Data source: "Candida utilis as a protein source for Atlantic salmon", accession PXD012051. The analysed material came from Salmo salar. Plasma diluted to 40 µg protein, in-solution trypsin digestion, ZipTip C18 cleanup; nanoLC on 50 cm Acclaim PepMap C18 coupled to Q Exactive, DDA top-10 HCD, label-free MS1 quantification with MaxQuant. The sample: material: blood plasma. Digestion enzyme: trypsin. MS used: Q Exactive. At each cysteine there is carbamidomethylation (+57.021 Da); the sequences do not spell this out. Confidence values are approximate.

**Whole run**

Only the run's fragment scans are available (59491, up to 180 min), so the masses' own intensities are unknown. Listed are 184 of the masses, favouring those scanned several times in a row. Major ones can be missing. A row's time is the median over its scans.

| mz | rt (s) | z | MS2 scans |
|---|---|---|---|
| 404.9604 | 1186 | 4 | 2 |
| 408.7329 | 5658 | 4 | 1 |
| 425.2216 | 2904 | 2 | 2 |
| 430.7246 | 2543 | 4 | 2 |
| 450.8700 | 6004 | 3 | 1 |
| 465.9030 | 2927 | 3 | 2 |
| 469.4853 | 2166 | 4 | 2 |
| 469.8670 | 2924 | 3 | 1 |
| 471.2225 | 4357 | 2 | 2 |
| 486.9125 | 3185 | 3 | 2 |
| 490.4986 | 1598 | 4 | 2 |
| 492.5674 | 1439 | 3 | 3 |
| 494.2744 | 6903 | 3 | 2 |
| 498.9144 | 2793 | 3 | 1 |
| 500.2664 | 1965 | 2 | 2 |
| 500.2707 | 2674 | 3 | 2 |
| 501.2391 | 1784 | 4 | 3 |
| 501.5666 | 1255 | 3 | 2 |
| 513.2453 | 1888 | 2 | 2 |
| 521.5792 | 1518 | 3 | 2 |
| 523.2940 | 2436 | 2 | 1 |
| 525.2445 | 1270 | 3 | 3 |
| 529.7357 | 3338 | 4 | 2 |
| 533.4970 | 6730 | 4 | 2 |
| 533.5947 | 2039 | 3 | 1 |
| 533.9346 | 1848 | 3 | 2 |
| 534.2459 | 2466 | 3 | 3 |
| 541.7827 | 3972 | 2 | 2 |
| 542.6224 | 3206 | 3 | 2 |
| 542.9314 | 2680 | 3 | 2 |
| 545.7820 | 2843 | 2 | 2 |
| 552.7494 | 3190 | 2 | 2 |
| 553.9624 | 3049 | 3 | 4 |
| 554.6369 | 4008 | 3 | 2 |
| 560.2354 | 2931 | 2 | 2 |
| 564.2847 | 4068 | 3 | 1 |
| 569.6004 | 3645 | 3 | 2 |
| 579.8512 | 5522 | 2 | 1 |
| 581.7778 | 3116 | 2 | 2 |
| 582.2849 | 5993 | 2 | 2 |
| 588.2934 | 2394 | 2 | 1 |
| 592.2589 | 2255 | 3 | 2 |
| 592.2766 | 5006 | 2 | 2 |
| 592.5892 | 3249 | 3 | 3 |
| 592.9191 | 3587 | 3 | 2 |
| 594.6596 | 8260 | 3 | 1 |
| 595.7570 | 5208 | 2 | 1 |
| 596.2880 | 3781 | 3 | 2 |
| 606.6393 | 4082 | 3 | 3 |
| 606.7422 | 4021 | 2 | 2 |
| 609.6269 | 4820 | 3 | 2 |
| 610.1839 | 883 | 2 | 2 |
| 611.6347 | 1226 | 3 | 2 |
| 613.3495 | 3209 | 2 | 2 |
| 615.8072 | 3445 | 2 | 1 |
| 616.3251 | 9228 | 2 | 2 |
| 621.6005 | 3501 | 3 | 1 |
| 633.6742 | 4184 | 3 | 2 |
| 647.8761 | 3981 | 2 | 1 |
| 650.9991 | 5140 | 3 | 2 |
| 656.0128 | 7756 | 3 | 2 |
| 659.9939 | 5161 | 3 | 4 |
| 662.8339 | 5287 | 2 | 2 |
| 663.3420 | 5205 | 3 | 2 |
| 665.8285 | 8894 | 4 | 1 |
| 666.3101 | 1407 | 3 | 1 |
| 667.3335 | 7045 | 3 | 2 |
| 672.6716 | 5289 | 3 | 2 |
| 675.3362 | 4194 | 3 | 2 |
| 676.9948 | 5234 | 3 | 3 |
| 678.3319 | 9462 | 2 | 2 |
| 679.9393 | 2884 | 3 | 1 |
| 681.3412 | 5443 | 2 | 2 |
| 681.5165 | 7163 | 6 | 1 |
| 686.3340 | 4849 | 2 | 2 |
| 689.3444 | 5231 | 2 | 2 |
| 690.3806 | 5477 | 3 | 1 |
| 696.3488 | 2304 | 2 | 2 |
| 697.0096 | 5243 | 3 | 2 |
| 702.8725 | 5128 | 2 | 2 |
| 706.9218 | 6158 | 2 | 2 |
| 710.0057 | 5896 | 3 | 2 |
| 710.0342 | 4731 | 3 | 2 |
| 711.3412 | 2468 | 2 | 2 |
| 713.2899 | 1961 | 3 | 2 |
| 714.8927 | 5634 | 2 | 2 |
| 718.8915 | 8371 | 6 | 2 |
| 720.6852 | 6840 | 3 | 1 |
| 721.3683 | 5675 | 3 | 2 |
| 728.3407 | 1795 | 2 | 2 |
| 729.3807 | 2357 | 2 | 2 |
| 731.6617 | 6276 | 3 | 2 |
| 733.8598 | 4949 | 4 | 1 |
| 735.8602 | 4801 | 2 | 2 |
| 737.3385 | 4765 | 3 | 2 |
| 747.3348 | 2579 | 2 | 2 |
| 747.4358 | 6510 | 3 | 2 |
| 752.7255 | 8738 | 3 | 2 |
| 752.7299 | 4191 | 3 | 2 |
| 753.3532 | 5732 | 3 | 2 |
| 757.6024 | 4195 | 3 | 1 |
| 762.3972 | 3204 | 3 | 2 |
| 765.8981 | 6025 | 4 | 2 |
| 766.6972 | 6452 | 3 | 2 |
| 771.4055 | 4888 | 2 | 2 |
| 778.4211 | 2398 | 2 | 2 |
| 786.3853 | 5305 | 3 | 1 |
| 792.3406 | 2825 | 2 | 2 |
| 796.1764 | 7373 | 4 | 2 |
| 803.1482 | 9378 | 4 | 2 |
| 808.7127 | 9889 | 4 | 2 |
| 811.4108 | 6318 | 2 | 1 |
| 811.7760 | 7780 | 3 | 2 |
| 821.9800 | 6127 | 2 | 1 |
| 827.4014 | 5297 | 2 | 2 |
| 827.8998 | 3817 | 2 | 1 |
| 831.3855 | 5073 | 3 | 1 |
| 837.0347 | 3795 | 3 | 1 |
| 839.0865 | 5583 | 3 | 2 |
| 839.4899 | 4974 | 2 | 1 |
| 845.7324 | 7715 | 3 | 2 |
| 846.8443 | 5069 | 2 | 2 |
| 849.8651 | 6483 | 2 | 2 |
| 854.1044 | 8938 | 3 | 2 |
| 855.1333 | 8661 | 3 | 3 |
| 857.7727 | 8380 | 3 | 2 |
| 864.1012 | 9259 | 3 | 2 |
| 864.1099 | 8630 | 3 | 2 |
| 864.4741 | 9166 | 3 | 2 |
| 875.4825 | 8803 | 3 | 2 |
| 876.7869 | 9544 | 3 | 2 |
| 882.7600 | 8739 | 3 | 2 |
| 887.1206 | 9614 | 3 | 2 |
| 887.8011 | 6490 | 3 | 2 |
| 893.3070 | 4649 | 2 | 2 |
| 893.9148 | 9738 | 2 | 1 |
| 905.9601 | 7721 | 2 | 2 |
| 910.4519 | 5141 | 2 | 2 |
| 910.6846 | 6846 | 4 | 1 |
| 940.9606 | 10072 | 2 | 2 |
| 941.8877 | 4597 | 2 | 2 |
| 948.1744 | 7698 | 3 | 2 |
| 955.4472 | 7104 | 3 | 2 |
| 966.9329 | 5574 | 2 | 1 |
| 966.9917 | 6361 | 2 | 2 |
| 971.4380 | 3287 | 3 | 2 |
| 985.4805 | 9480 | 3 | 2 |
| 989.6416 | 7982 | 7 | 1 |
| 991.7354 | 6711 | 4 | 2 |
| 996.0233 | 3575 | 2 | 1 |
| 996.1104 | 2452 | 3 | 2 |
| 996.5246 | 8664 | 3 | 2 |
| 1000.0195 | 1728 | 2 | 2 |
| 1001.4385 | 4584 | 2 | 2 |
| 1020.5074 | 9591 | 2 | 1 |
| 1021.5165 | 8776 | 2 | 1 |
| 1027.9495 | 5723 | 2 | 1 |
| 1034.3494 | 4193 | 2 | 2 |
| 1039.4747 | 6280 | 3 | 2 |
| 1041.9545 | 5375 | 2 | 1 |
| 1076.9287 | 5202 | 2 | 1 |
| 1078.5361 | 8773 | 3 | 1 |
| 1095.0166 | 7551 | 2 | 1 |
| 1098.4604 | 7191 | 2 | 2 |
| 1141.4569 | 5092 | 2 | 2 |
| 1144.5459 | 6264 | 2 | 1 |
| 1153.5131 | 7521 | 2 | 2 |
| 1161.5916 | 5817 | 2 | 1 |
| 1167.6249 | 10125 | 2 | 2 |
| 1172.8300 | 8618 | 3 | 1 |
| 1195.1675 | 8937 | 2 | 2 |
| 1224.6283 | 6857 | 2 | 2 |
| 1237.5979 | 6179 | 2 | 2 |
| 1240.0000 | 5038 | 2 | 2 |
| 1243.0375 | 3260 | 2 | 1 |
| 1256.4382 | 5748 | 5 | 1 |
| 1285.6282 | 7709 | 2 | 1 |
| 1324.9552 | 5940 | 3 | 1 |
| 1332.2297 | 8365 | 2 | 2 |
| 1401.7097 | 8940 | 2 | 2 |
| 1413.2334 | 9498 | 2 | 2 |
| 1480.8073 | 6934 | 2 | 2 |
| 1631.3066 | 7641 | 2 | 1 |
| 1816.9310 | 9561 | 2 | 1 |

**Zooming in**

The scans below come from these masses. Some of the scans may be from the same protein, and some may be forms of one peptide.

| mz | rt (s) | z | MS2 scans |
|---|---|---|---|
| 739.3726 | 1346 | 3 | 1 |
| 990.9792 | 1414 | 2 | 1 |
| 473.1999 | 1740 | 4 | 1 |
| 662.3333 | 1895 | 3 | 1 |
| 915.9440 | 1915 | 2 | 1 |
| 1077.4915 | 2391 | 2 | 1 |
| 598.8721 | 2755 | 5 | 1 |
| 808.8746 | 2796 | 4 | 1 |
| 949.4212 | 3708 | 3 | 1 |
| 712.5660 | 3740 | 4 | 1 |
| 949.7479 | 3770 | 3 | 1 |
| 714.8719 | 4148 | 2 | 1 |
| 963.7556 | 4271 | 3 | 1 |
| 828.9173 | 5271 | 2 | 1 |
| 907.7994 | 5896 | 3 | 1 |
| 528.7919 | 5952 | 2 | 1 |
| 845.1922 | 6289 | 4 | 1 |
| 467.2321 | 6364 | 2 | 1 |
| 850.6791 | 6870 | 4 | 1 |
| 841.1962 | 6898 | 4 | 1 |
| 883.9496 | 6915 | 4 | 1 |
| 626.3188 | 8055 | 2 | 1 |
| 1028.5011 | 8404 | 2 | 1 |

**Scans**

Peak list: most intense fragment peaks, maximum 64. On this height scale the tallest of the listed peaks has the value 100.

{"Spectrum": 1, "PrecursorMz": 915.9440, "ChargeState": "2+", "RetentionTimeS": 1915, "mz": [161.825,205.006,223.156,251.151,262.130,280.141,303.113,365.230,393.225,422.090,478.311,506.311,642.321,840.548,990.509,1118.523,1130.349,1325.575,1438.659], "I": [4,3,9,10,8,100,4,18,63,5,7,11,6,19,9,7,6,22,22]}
Peak labels:
642.321: y6
1325.575: y13
1438.659: y14
280.141: b3
393.225: b4
506.311: b5
262.130: b3-H2O
365.230: a4
478.311: a5
223.156: internal-HL-CO
251.151: internal-HL
Match: AAHLLGGETDHSHTLQSG
Confidence: low, 60%
Runners-up: none
Source protein: Fetuin B (fetub, A0A1S3KK24), if the peptide is right

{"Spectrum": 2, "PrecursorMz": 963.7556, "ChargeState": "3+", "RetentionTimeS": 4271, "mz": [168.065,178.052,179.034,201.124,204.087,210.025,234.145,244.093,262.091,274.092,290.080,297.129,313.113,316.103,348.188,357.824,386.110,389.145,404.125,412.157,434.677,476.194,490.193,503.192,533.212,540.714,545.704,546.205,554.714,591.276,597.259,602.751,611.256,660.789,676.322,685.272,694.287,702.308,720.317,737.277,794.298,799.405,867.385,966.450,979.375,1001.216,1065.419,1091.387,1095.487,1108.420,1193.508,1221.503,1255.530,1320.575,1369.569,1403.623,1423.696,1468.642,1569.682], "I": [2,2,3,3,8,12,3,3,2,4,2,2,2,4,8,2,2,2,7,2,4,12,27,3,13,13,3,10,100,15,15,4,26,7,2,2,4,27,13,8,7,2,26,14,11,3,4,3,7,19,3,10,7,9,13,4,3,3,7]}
Peak labels:
234.145: y2
348.188: y3
591.276: y5
720.317: y6
867.385: y7
966.450: y8
1095.487: y9
1255.530: y10
1369.569: y11
1468.642: y12
1569.682: y13
412.157: b4
737.277: b7
794.298: b8
979.375: b10
490.193: b10^2
1108.420: b11
554.714: b11^2
1221.503: b12
611.256: b12^2
1320.575: b13
660.789: b13^2
702.308: y6-H2O
1091.387: b11-NH3
545.704: b11-H2O^2
546.205: b11-NH3^2
1403.623: b14-H2O
297.129: a3
1193.508: a12
201.124: internal-VT
244.093: internal-EN
290.080: internal-CE
386.110: internal-NCE-H2O
404.125: internal-NCE
503.192: internal-VNCE
Match: (carb)-GSHSHGMGGQEIVTVNCEVFENENSK
Confidence: high, 85%
Runners-up: none
Source protein: Fetuin B (fetub, A0A1S3KK24)

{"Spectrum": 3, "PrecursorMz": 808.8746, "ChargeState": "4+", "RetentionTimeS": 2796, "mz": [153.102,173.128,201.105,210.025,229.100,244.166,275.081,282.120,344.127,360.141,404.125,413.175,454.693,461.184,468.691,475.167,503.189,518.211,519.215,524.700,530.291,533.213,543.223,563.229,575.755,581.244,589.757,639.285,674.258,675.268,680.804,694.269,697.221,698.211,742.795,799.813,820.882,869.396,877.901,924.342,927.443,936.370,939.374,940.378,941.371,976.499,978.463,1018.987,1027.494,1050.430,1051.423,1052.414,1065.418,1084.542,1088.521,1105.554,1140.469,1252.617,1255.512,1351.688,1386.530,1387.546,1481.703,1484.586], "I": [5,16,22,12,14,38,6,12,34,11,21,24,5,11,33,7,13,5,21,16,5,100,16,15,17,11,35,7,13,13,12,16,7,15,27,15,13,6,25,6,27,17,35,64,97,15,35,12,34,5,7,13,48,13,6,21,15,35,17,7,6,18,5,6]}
Peak labels:
976.499: y8
1105.554: y9
1252.617: y10
1351.688: y11
820.882: y13^2
877.901: y14^2
927.443: y15^2
1027.494: y17^2
282.120: b3
563.229: b6
694.269: b7
936.370: b10
468.691: b10^2
1065.418: b11
533.213: b11^2
589.757: b12^2
639.285: b13^2
1088.521: y9-NH3
869.396: y14-NH3^2
1018.987: y17-NH3^2
524.700: b11-NH3^2
581.244: b12-NH3^2
680.804: b14-H2O^2
275.081: internal-NC
404.125: internal-NCE
503.189: internal-VNCE
Match: GSHSHGMGGQEIVTVNCEVFENENSKKEK at M+1
Confidence: very high, 98%
Runners-up: none
Source protein: Fetuin B (fetub, A0A1S3KK24)

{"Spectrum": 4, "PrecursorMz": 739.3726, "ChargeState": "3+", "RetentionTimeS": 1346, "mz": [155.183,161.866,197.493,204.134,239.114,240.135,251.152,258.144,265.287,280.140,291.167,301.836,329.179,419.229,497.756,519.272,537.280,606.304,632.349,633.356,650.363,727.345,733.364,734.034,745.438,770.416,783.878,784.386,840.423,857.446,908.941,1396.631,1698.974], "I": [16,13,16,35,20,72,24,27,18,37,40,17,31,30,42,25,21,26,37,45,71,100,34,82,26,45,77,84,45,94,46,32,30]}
Peak labels:
204.134: y2
291.167: y3
419.229: y4
633.356: y6
770.416: y7
857.446: y8
497.756: y9^2
1396.631: y13
727.345: y14^2
783.878: y15^2
840.423: y16^2
908.941: y17^2
258.144: b2
329.179: b3
537.280: b5
650.363: b6
240.135: b2-H2O
519.272: b5-H2O
632.349: b6-H2O
745.438: b7-H2O
733.364: prec-H2O^3
239.114: internal-HT
251.152: internal-HL
280.140: internal-AAH
784.386: y15^2+i
Match: EKAAHLLGGETDHSHTLQSGK
Confidence: very high, 99%
Runners-up: none
Source protein: Fetuin B (fetub, A0A1S3KK24)

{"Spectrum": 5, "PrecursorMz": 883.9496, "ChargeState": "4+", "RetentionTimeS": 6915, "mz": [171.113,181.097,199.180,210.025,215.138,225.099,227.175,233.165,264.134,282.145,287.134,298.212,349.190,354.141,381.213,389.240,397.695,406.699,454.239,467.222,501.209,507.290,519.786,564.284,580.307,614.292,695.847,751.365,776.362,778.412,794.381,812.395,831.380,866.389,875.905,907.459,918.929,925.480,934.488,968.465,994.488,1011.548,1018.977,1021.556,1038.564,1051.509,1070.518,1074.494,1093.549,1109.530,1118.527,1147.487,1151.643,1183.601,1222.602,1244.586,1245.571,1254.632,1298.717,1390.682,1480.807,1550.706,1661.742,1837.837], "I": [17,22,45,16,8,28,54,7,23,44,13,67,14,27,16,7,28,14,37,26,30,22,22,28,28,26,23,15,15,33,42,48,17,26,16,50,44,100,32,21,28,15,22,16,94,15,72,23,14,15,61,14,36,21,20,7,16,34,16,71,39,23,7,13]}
Peak labels:
507.290: y4
751.365: y6
866.389: y7
994.488: y8
1093.549: y9
1222.602: y10
1390.682: y12
695.847: y12^2
1550.706: y13
918.929: y16^2
968.465: y17^2
1018.977: y18^2
614.292: b6
812.395: b8
925.480: b9
1038.564: b10
1151.643: b11
1298.717: b12
1661.742: y14-NH3
831.380: y14-NH3^2
1109.530: y20-NH3^2
794.381: b8-H2O
907.459: b9-H2O
1021.556: b10-NH3
199.180: internal-IL-CO
215.138: internal-TI
227.175: internal-IL
287.134: internal-SAQ
501.209: internal-PGMSQ
Match: IPGMSQPTILLFPTTVSAQCPAEVKDEDNFVK
Confidence: very high, 98%
Runners-up: none
Source protein: Fetuin B (fetub, A0A1S3KK24)

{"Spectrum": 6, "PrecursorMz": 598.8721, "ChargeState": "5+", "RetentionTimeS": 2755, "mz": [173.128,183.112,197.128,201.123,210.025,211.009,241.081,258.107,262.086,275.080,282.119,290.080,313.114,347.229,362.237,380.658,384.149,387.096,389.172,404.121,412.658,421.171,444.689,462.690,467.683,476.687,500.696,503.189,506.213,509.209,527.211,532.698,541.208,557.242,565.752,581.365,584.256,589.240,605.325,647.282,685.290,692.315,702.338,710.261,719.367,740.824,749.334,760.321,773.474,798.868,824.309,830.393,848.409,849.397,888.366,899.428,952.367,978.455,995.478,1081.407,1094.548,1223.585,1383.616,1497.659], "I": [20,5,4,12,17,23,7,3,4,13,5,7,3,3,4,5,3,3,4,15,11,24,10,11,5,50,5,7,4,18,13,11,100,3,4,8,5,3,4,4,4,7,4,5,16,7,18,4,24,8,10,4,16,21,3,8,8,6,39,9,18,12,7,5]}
Peak labels:
362.237: y3
605.325: y5
719.367: y6
848.409: y7
995.478: y8
1094.548: y9
1223.585: y10
1383.616: y11
692.315: y11^2
1497.659: y12
749.334: y12^2
798.868: y13^2
849.397: y14^2
282.119: b3
506.213: b5
710.261: b7
384.149: b8^2
824.309: b9
412.658: b9^2
952.367: b10
476.687: b10^2
1081.407: b11
541.208: b11^2
647.282: b13^2
702.338: y6-NH3
830.393: y7-H2O
740.824: y12-NH3^2
888.366: b10-CH4SO
467.683: b10-H2O^2
532.698: b11-NH3^2
589.240: b12-NH3^2
173.128: internal-VT-CO
183.112: internal-VT-H2O
201.123: internal-VT
258.107: internal-QE
262.086: internal-GM(ox)G
275.080: internal-NC
290.080: internal-CE
404.121: internal-NCE
503.189: internal-VNCE
Match: GSHSHGM(ox)GGQEIVTVNCEVFENENSKK
Confidence: very high, 99%
Runners-up: none
Source protein: Fetuin B (fetub, A0A1S3KK24)

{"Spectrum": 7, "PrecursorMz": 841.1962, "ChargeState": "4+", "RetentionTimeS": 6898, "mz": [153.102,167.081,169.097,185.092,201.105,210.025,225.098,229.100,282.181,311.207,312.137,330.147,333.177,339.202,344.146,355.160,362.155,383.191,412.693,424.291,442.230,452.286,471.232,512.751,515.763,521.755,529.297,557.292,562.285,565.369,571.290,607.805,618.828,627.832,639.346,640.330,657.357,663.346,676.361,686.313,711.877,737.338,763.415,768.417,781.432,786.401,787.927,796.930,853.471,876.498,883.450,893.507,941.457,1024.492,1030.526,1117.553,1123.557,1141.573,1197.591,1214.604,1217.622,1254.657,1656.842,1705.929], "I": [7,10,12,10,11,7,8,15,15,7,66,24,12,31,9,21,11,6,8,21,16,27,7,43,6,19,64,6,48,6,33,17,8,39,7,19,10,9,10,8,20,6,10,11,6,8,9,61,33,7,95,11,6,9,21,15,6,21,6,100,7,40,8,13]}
Peak labels:
333.177: y3
529.297: y5
657.357: y6
786.401: y7
883.450: y8
442.230: y8^2
1030.526: y9
515.763: y9^2
1117.553: y10
1214.604: y11
607.805: y11^2
1656.842: y15
225.098: b2
362.155: b3
941.457: b9
471.232: b9^2
521.755: b10^2
1141.573: b11
571.290: b11^2
1254.657: b12
627.832: b12^2
676.361: b13^2
711.877: b14^2
768.417: b15^2
796.930: b16^2
1705.929: b17
853.471: b17^2
639.346: y6-H2O
640.330: y6-NH3
344.146: b3-H2O
412.693: b8-H2O^2
1024.492: b10-H2O
512.751: b10-H2O^2
1123.557: b11-H2O
562.285: b11-H2O^2
618.828: b12-H2O^2
787.927: b16-H2O^2
167.081: internal-PS-H2O
169.097: internal-PA
185.092: internal-PS
201.105: internal-PM-CO
229.100: internal-PM
282.181: internal-LPA
312.137: internal-PMT-H2O
330.147: internal-PMT
339.202: internal-PALG
355.160: internal-PEQ
383.191: internal-PVGE
452.286: internal-PALGL
686.313: internal-PSFPEQ
Match: SHHPPQGTVTVLPALGLPMTLPSFPEQPVGEK
Confidence: very high, 99%
Runners-up: none
Source protein: Fetuin B (fetub, A0A1S3KK24)

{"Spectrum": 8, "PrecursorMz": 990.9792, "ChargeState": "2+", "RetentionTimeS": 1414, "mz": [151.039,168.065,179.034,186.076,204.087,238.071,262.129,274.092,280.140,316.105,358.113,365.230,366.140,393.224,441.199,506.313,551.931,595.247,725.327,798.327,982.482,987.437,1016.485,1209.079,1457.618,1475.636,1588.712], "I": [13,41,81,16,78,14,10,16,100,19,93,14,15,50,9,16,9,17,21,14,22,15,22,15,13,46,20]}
Peak labels:
1475.636: y14
1588.712: y15
280.140: b3
393.224: b4
506.313: b5
987.437: b10
725.327: b14^2
1457.618: y14-H2O
262.129: b3-H2O
365.230: a4
982.482: prec-NH3^2
Match: AAHLLGGETDHSHTLQSGK, carrying a sodium ion in place of a proton (+21.982 Da) at an undetermined site
Confidence: low, 40%
Runners-up: none
Source protein: Fetuin B (fetub, A0A1S3KK24), if the peptide is right

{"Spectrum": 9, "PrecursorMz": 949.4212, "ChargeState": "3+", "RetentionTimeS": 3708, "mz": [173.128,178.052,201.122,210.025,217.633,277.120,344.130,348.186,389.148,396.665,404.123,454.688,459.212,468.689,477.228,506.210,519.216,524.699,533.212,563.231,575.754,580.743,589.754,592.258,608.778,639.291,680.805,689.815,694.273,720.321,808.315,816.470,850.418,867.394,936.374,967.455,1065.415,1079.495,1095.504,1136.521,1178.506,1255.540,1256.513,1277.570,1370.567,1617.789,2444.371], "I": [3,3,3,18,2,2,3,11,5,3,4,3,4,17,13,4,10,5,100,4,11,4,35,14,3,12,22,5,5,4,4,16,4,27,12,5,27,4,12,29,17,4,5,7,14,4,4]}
Against scan 2, the neutral mass is about 43.00 Da lighter. Shared peaks include that scan's y3, y6, y7, y9 and y10. Shifted by that mass, divided by the ion's charge: that scan's b7 to 694.273, b10 to 936.374, b10^2 to 468.689, b11 to 1065.415, b11^2 to 533.212.
Peak labels:
348.186: y3
477.228: y4
720.321: y6
867.394: y7
1095.504: y9
1255.540: y10
506.210: b5
563.231: b6
694.273: b7
808.315: b9
936.374: b10
468.689: b10^2
1065.415: b11
533.212: b11^2
1178.506: b12
589.754: b12^2
1277.570: b13
639.291: b13^2
689.815: b14^2
459.212: y4-H2O
524.699: b11-NH3^2
580.743: b12-H2O^2
680.805: b14-H2O^2
173.128: internal-VT-CO
201.122: internal-VT
277.120: internal-FE
389.148: internal-CEV
404.123: internal-NCE
Match: GSHSHGMGGQEIVTVNCEVFENENSK
Confidence: very high, 99%
Runners-up: none
Source protein: Fetuin B (fetub, A0A1S3KK24)

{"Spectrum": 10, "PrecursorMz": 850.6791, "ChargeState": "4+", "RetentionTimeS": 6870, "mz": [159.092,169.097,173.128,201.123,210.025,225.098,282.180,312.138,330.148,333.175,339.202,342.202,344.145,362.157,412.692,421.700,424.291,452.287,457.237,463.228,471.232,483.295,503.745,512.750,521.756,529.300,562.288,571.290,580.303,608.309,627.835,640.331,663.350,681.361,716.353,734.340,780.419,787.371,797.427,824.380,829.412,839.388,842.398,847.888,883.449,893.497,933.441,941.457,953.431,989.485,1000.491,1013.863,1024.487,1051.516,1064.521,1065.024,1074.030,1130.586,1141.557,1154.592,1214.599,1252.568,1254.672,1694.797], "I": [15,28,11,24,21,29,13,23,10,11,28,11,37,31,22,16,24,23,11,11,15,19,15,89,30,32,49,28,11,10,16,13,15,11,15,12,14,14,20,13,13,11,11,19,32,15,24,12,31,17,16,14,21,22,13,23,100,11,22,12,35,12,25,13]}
Peak labels:
333.175: y3
529.300: y5
1252.568: y11
1694.797: y15
847.888: y15^2
989.485: y18^2
225.098: b2
362.157: b3
842.398: b8
421.700: b8^2
941.457: b9
471.232: b9^2
521.756: b10^2
1141.557: b11
571.290: b11^2
1254.672: b12
627.835: b12^2
640.331: y6-NH3
839.388: y15-NH3^2
1064.521: y20-H2O^2
1065.024: y20-NH3^2
344.145: b3-H2O
824.380: b8-H2O
412.692: b8-H2O^2
1024.487: b10-H2O
512.750: b10-H2O^2
562.288: b11-H2O^2
893.497: b18-NH3^2
169.097: internal-PA
173.128: internal-TV-CO
201.123: internal-TV
282.180: internal-LPA
312.138: internal-PMT-H2O
330.148: internal-PMT
339.202: internal-PALG
452.287: internal-PALGL
Match: SHHPPQGTVTVLPALGLPMTLPSFPEQPVGEK with a calcium ion in place of two protons (+37.947 Da) (unlocalised)
Confidence: low, 40%
Runners-up: none
Source protein: Fetuin B (fetub, A0A1S3KK24), if the peptide is right

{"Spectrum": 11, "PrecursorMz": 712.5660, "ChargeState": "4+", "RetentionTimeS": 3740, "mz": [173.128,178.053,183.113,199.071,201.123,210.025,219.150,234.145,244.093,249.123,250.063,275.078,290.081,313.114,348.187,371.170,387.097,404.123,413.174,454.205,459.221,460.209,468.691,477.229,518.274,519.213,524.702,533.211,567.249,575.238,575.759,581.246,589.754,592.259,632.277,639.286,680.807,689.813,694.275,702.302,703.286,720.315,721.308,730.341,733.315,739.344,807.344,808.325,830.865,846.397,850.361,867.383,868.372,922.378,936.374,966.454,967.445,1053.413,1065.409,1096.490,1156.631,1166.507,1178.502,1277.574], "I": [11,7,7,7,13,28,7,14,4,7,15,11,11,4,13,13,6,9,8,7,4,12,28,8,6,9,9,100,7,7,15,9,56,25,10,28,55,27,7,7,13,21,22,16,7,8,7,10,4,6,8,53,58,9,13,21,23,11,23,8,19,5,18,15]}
Compared with scan 9, this peptide measures about 0.99 Da heavier. Shared peaks include scan 9's b11^2, b12, b12^2, b13, b13^2, b14^2, y3 and y4. Shifted by that mass: that scan's y6 to 721.308, y7 to 868.372, y9 to 1096.490.
Peak labels:
234.145: y2
348.187: y3
477.229: y4
592.259: y5
721.308: y6
868.372: y7
967.445: y8
1096.490: y9
694.275: b7
808.325: b9
936.374: b10
468.691: b10^2
1065.409: b11
533.211: b11^2
1178.502: b12
589.754: b12^2
1277.574: b13
639.286: b13^2
689.813: b14^2
460.209: b14^3
739.344: b15^2
459.221: y4-H2O
575.238: y5-NH3
703.286: y6-H2O
850.361: y7-H2O
524.702: b11-NH3^2
581.246: b12-NH3^2
680.807: b14-H2O^2
730.341: b15-H2O^2
867.383: b17-H2O^2
173.128: internal-VT-CO
183.113: internal-VT-H2O
201.123: internal-VT
244.093: internal-EN
290.081: internal-CE
404.123: internal-NCE
Match: GSHSHGMGGQEIVTVNCEVFEN(deam)ENSK
Confidence: low, 55%
Runners-up: GSHSHGMGGQEIVTVNCEVFENENSK at M+1 (very low, 30%); GSHSHGMGGQEIVTVN(deam)CEVFENENSK (very low, 5%)
Source protein: Fetuin B (fetub, A0A1S3KK24)

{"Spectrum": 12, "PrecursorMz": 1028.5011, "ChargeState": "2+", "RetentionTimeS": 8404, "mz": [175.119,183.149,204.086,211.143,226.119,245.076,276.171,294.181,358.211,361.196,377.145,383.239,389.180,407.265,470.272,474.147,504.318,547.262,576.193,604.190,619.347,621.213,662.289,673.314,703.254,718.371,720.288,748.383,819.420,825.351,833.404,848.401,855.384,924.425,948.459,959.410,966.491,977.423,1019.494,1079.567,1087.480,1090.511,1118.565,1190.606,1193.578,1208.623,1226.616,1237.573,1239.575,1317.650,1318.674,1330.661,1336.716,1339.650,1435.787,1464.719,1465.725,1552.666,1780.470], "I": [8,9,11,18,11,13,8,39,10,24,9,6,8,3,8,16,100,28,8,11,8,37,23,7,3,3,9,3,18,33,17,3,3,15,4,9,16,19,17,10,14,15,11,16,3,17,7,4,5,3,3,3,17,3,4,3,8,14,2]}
Peak labels:
294.181: y2
407.265: y3
504.318: y4
619.347: y5
748.383: y6
819.420: y7
966.491: y8
1079.567: y9
1208.623: y10
1336.716: y11
1435.787: y12
245.076: b2
474.147: b4
621.213: b5
720.288: b6
977.423: b8
1090.511: b9
1237.573: b10
1552.666: b13
276.171: y2-H2O
1190.606: y10-H2O
604.190: b5-NH3
703.254: b6-NH3
959.410: b8-H2O
1019.494: prec-H2O^2
183.149: internal-PL-CO
211.143: internal-PL
358.211: internal-PLF
377.145: internal-DNF
Match: DEDNFVKELFAEDPLFK
Confidence: very high, 99%
Runners-up: none
Source protein: Fetuin B (fetub, A0A1S3KK24)

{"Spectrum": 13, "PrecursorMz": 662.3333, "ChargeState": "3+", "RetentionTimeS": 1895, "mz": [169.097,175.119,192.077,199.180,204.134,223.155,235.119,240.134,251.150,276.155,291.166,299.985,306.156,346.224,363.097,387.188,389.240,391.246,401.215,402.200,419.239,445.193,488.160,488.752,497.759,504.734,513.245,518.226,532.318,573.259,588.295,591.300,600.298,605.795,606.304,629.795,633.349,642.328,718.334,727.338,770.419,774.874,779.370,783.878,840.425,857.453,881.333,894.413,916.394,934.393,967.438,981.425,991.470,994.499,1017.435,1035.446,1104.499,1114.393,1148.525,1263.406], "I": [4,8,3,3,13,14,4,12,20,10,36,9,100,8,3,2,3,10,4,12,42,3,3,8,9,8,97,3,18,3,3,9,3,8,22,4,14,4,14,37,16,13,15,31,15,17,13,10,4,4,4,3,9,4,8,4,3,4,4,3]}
Compared with scan 4, this peptide measures about 231.12 Da lighter. Recurring here: scan 4's y2, y3, y6, y7, y8, y9^2 and y16^2. Shifted by that mass: scan 4's b5 to 306.156 (b3 here), b6 to 419.239 (b4 here).
Peak labels:
204.134: y2
291.166: y3
633.349: y6
770.419: y7
857.453: y8
994.499: y9
497.759: y9^2
605.795: y11^2
840.425: y16^2
606.304: y17^3
169.097: b2
306.156: b3
419.239: b4
532.318: b5
991.470: b10
727.338: b14^2
783.878: b15^2
401.215: y4-H2O
402.200: y4-NH3
488.752: y9-H2O^2
718.334: b14-H2O^2
774.874: b15-H2O^2
391.246: a4
223.155: internal-HL-CO
251.150: internal-HL
Match: (+26)-AAHLLGGETDHSHTLQSGK
Confidence: high, 85%
Runners-up: none
Source protein: Fetuin B (fetub, A0A1S3KK24)

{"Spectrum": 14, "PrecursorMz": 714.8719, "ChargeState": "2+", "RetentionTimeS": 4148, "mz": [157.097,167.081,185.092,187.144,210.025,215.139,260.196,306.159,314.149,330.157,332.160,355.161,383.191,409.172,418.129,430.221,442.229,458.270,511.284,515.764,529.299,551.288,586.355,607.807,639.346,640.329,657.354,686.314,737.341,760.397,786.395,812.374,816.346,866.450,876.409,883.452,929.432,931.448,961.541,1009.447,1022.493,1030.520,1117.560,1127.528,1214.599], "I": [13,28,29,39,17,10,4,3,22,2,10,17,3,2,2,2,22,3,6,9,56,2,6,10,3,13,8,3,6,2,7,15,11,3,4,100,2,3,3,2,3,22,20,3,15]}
Against scan 7, the neutral mass is about 1933.03 Da lighter. Shared peaks include that scan's y7, y8, y8^2, y9, y9^2, y10, y11 and y11^2.
Peak labels:
529.299: y5
657.354: y6
786.395: y7
883.452: y8
442.229: y8^2
1030.520: y9
515.764: y9^2
1117.560: y10
1214.599: y11
607.807: y11^2
215.139: b2
511.284: y5-H2O
639.346: y6-H2O
640.329: y6-NH3
187.144: a2
157.097: internal-VG
167.081: internal-PS-H2O
185.092: internal-PS
314.149: internal-PSF-H2O
332.160: internal-PSF
355.161: internal-PEQ
383.191: internal-PVGE
686.314: internal-PSFPEQ
Match: TLPSFPEQPVGEK
Confidence: very high, 99%
Runners-up: none
Source protein: Fetuin B (fetub, A0A1S3KK24)

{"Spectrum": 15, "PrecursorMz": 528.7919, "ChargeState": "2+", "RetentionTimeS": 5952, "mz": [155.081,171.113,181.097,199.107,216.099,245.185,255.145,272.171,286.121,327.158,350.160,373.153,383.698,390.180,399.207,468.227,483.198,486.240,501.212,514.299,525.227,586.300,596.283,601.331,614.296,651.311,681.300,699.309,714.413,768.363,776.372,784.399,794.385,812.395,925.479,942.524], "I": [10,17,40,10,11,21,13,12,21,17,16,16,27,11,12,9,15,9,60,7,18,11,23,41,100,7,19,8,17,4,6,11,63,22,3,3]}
Relative to scan 5, the neutral mass is about 2476.20 Da lighter. Recurring here: that scan's b6, b8 and b9.
Peak labels:
245.185: y2
399.207: b4
486.240: b5
614.296: b6
812.395: b8
925.479: b9
468.227: b5-H2O
596.283: b6-H2O
794.385: b8-H2O
586.300: a6
784.399: a8
286.121: internal-PGM
373.153: internal-PGMS
501.212: internal-PGMSQ
Match: IPGMSQPTIL
Confidence: very high, 98%
Runners-up: none
Source protein: Fetuin B (fetub, A0A1S3KK24)

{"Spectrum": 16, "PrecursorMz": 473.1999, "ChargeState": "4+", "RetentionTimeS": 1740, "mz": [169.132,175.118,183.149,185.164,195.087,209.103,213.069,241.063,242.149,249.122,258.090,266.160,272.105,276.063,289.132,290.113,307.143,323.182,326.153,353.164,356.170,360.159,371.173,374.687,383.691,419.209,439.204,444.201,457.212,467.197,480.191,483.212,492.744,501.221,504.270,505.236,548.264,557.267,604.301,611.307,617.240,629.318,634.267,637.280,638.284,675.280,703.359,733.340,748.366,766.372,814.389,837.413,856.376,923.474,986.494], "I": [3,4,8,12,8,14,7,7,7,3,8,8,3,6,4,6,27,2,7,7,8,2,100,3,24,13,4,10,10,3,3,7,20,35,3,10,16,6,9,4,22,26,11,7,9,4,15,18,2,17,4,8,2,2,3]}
Peak labels:
307.143: y2
444.201: y3
501.221: y4
629.318: y5
766.372: y6
383.691: y6^2
837.413: y7
419.209: y7^2
492.744: y8^2
557.267: y9^2
637.280: y10^2
258.090: b2
371.173: b3
617.240: b5
289.132: y2-H2O
290.113: y2-NH3
483.212: y4-H2O
548.264: y9-H2O^2
856.376: y14-H2O^2
353.164: b3-H2O
195.087: internal-GH
209.103: internal-AH
266.160: internal-HK
276.063: internal-DC
323.182: internal-HKG
356.170: internal-FAH
360.159: internal-LMD
457.212: internal-PLMD
Match: CPLMDCEFAHKGHCK
Confidence: high, 90%
Runners-up: none
Source protein: Fetuin B (fetub, A0A1S3KK24)

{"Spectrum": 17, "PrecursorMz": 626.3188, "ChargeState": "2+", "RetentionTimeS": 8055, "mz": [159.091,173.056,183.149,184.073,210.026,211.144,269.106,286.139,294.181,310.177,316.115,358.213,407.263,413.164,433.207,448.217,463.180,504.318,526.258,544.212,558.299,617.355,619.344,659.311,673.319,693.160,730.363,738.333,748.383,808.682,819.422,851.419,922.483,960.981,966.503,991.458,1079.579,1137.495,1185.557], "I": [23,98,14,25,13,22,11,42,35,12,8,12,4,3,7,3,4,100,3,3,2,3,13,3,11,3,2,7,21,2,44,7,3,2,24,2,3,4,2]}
Against scan 12, this peptide measures about 804.36 Da lighter. The peaks in common include scan 12's y2, y3, y4, y5, y6, y7, y8 and y9. Moved by the same mass: that scan's b8 to 173.056 (b1 here), b9 to 286.139 (b2 here), b10 to 433.207 (b3 here).
Peak labels:
294.181: y2
407.263: y3
504.318: y4
619.344: y5
310.177: y5^2
748.383: y6
819.422: y7
966.503: y8
1079.579: y9
173.056: b1
286.139: b2
433.207: b3
183.149: internal-PL-CO
211.144: internal-PL
316.115: internal-AED
358.213: internal-PLF
413.164: internal-AEDP
463.180: internal-FAED
Match: (carb)-ELFAEDPLFK
Confidence: high, 90%
Runners-up: none
Source protein: Fetuin B (fetub, A0A1S3KK24)

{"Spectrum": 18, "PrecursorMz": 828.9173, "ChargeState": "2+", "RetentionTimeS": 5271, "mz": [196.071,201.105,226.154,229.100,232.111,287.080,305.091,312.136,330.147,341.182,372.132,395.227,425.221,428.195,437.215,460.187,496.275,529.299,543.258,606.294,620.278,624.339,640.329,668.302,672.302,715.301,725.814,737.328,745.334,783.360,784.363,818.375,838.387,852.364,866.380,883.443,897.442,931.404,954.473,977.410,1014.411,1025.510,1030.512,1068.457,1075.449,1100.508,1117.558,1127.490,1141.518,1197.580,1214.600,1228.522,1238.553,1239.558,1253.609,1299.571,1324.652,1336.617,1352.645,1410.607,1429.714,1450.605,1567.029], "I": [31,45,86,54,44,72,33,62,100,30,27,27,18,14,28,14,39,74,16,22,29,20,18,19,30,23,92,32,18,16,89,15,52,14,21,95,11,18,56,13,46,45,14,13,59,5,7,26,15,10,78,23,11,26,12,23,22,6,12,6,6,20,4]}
Compared with scan 14, the neutral mass is about 228.09 Da heavier. The peaks in common include scan 14's y5, y8, y9, y10 and y11.
Peak labels:
529.299: y5
883.443: y8
1030.512: y9
1117.558: y10
1214.600: y11
229.100: b2
330.147: b3
1324.652: b12
640.329: y6-NH3
1100.508: y10-NH3
1197.580: y11-NH3
312.136: b3-H2O
425.221: b4-H2O
201.105: a2
Match: PMTLPSFPEQPVGEK
Confidence: very high, 99%
Runners-up: none
Source protein: Fetuin B (fetub, A0A1S3KK24)

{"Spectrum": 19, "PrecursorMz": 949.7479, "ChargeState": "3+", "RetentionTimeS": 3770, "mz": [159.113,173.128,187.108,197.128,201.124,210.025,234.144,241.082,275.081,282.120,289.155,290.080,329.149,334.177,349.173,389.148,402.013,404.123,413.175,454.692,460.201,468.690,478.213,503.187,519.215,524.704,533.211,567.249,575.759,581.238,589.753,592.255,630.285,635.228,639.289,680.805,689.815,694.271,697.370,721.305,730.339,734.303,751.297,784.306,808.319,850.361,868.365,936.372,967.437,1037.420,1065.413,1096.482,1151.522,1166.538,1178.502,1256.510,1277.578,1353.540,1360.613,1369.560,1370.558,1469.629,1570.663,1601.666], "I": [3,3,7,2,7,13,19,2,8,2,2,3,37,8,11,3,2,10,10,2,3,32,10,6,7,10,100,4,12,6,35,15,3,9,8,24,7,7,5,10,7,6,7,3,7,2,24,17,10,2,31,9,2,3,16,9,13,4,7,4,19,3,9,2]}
Relative to scan 9, the neutral mass is about 0.98 Da heavier. Shared peaks include scan 9's b10^2, b11, b11^2, b12, b12^2, b13, b13^2 and b14^2. Moved by the same mass: that scan's y3 to 349.173, y4 to 478.213, y6 to 721.305, y7 to 868.365, y9 to 1096.482.
Peak labels:
234.144: y2
349.173: y3
478.213: y4
592.255: y5
721.305: y6
868.365: y7
967.437: y8
1096.482: y9
1256.510: y10
1370.558: y11
1469.629: y12
1570.663: y13
282.120: b3
694.271: b7
751.297: b8
808.319: b9
936.372: b10
468.690: b10^2
1065.413: b11
533.211: b11^2
1178.502: b12
589.753: b12^2
1277.578: b13
639.289: b13^2
689.815: b14^2
460.201: y4-H2O
850.361: y7-H2O
1353.540: y11-NH3
524.704: b11-NH3^2
581.238: b12-NH3^2
630.285: b13-H2O^2
1360.613: b14-H2O
680.805: b14-H2O^2
730.339: b15-H2O^2
1037.420: a11
173.128: internal-VT-CO
201.124: internal-VT
275.081: internal-NC
290.080: internal-CE
389.148: internal-CEV
404.123: internal-NCE
Match: GSHSHGMGGQEIVTVNCEVFENEN(deam)SK
Confidence: very high, 99%
Runners-up: none
Source protein: Fetuin B (fetub, A0A1S3KK24)

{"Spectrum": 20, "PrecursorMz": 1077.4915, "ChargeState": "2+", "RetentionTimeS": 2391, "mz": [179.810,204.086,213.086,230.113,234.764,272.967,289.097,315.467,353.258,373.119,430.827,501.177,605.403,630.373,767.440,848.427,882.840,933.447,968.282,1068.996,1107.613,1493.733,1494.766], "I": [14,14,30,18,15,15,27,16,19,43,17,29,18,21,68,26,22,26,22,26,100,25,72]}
Peak labels:
767.440: y6
1107.613: y9
933.447: y16^2
289.097: b2
501.177: b4
882.840: b15-NH3^2
213.086: internal-PD
373.119: internal-CPD
Match: QCPDCPSAMPKDHQEILK
Confidence: high, 90%
Runners-up: none
Source protein: Fetuin B (fetub, A0A1S3KK24)

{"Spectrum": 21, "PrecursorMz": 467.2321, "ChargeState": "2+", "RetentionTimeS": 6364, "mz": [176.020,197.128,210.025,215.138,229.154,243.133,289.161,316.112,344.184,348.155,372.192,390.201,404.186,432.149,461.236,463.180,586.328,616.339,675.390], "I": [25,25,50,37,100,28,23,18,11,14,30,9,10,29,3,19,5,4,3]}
Peak labels:
229.154: y2
344.184: y3
243.133: b2
390.201: b3
461.236: b4
372.192: b3-H2O
215.138: a2
316.112: internal-AED
348.155: internal-FAE
463.180: internal-FAED
Match: ELFAEDPL
Confidence: very high, 99%
Runners-up: none
Source protein: Fetuin B (fetub, A0A1S3KK24)

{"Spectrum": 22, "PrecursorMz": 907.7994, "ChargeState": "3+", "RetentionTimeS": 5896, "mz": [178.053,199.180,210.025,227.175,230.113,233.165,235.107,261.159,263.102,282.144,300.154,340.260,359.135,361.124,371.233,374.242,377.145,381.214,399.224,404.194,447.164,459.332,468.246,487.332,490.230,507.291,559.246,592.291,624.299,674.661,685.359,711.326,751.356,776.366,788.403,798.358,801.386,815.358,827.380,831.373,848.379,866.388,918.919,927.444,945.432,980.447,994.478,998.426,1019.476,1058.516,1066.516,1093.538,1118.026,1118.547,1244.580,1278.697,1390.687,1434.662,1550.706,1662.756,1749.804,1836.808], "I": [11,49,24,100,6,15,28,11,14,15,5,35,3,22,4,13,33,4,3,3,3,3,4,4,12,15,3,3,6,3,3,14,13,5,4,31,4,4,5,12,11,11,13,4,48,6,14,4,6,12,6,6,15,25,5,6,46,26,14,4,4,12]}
Against scan 5, this peptide measures about 811.39 Da lighter. The peaks in common include scan 5's y4, y6, y7, y8, y9, y12, y13 and y16^2. Shifted by that mass: scan 5's b10 to 227.175 (b2 here), b11 to 340.260 (b3 here), b12 to 487.332 (b4 here).
Peak labels:
507.291: y4
751.356: y6
866.388: y7
994.478: y8
1093.538: y9
1390.687: y12
1550.706: y13
1749.804: y15
1836.808: y16
918.919: y16^2
1118.026: y20^2
227.175: b2
340.260: b3
487.332: b4
848.379: y7-H2O
831.373: y14-NH3^2
199.180: a2
459.332: a4
233.165: internal-LF-CO
261.159: internal-LF
282.144: internal-PTT-H2O
300.154: internal-PTT
374.242: internal-LLF
377.145: internal-DNF
399.224: internal-PTTV
447.164: internal-SAQC
Match: ILLFPTTVSAQCPAEVKDEDNFVK
Confidence: very high, 99%
Runners-up: none
Source protein: Fetuin B (fetub, A0A1S3KK24)

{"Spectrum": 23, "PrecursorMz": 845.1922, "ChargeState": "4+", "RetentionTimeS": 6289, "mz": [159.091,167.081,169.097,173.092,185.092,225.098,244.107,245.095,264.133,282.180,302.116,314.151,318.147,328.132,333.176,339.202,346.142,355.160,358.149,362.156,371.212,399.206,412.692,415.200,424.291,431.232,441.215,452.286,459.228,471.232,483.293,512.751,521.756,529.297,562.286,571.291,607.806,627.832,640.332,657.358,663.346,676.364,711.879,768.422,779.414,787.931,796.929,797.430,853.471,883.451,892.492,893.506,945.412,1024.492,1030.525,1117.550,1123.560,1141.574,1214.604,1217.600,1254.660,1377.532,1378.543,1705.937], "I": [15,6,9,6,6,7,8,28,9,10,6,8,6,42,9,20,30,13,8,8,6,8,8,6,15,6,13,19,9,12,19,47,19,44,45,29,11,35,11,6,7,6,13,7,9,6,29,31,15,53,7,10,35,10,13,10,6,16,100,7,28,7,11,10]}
Relative to scan 7, this peptide measures about 15.98 Da heavier. Recurring here: scan 7's y3, y5, y6, y8, y9, y10, y11 and y11^2.
Peak labels:
333.176: y3
529.297: y5
657.358: y6
883.451: y8
1030.525: y9
1117.550: y10
1214.604: y11
607.806: y11^2
225.098: b2
362.156: b3
471.232: b9^2
521.756: b10^2
1141.574: b11
571.291: b11^2
1254.660: b12
627.832: b12^2
676.364: b13^2
711.879: b14^2
768.422: b15^2
796.929: b16^2
1705.937: b17
853.471: b17^2
640.332: y6-NH3
412.692: b8-H2O^2
1024.492: b10-H2O
512.751: b10-H2O^2
1123.560: b11-H2O
562.286: b11-H2O^2
787.931: b16-H2O^2
167.081: internal-PS-H2O
169.097: internal-PA
185.092: internal-PS
245.095: internal-PM(ox)
282.180: internal-LPA
328.132: internal-PM(ox)T-H2O
339.202: internal-PALG
346.142: internal-PM(ox)T
355.160: internal-PEQ
415.200: internal-GLPM(ox)
452.286: internal-PALGL
459.228: internal-LPM(ox)T
797.430: b16^2+i
Match: SHHPPQGTVTVLPALGLPM(ox)TLPSFPEQPVGEK
Confidence: very high, 99%
Runners-up: none
Source protein: Fetuin B (fetub, A0A1S3KK24)

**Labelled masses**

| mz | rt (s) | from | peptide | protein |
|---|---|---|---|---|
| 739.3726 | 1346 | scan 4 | EKAAHLLGGETDHSHTLQSGK | fetub |
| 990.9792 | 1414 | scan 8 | AAHLLGGETDHSHTLQSGK and a sodium ion in place of a proton (+21.982 Da), position not fixed by the fragments (only a guess) | fetub, if the peptide is right |
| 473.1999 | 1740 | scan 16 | CPLMDCEFAHKGHCK | fetub |
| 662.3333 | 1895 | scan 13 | (+26)-AAHLLGGETDHSHTLQSGK | fetub |
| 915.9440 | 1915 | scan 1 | AAHLLGGETDHSHTLQSG (uncertain) | fetub, if the peptide is right |
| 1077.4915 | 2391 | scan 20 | QCPDCPSAMPKDHQEILK | fetub |
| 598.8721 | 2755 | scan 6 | GSHSHGM(ox)GGQEIVTVNCEVFENENSKK | fetub |
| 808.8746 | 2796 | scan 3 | GSHSHGMGGQEIVTVNCEVFENENSKKEK at M+1 | fetub |
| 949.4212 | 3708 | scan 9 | GSHSHGMGGQEIVTVNCEVFENENSK | fetub |
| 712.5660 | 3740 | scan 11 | GSHSHGMGGQEIVTVNCEVFEN(deam)ENSK (modification uncertain) | fetub |
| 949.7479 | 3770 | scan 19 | GSHSHGMGGQEIVTVNCEVFENEN(deam)SK | fetub |
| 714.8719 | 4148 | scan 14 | TLPSFPEQPVGEK | fetub |
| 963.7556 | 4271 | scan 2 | (carb)-GSHSHGMGGQEIVTVNCEVFENENSK | fetub |
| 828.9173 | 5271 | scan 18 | PMTLPSFPEQPVGEK | fetub |
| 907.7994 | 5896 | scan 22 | ILLFPTTVSAQCPAEVKDEDNFVK | fetub |
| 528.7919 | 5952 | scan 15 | IPGMSQPTIL | fetub |
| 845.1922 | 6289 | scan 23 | SHHPPQGTVTVLPALGLPM(ox)TLPSFPEQPVGEK | fetub |
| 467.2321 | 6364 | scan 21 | ELFAEDPL | fetub |
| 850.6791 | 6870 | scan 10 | SHHPPQGTVTVLPALGLPMTLPSFPEQPVGEK and a calcium ion in place of two protons (+37.947 Da), position not fixed by the fragments (only a guess) | fetub, if the peptide is right |
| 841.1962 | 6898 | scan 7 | SHHPPQGTVTVLPALGLPMTLPSFPEQPVGEK | fetub |
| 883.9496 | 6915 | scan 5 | IPGMSQPTILLFPTTVSAQCPAEVKDEDNFVK | fetub |
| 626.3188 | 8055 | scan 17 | (carb)-ELFAEDPLFK | fetub |
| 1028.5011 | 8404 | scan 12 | DEDNFVKELFAEDPLFK | fetub |

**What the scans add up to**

- Scans 2, 3, 4, 5, 6, 7, 9, 11, 12, 13, 14, 15, 16, 17, 18, 19, 20, 21, 22 and 23: 16 peptides of Fetuin B (fetub, A0A1S3KK24). These scans cover residues 144-161, 221-283, 428-459 and 471-512 of its 515 residues. Scans 1, 8 and 10 may belong here too.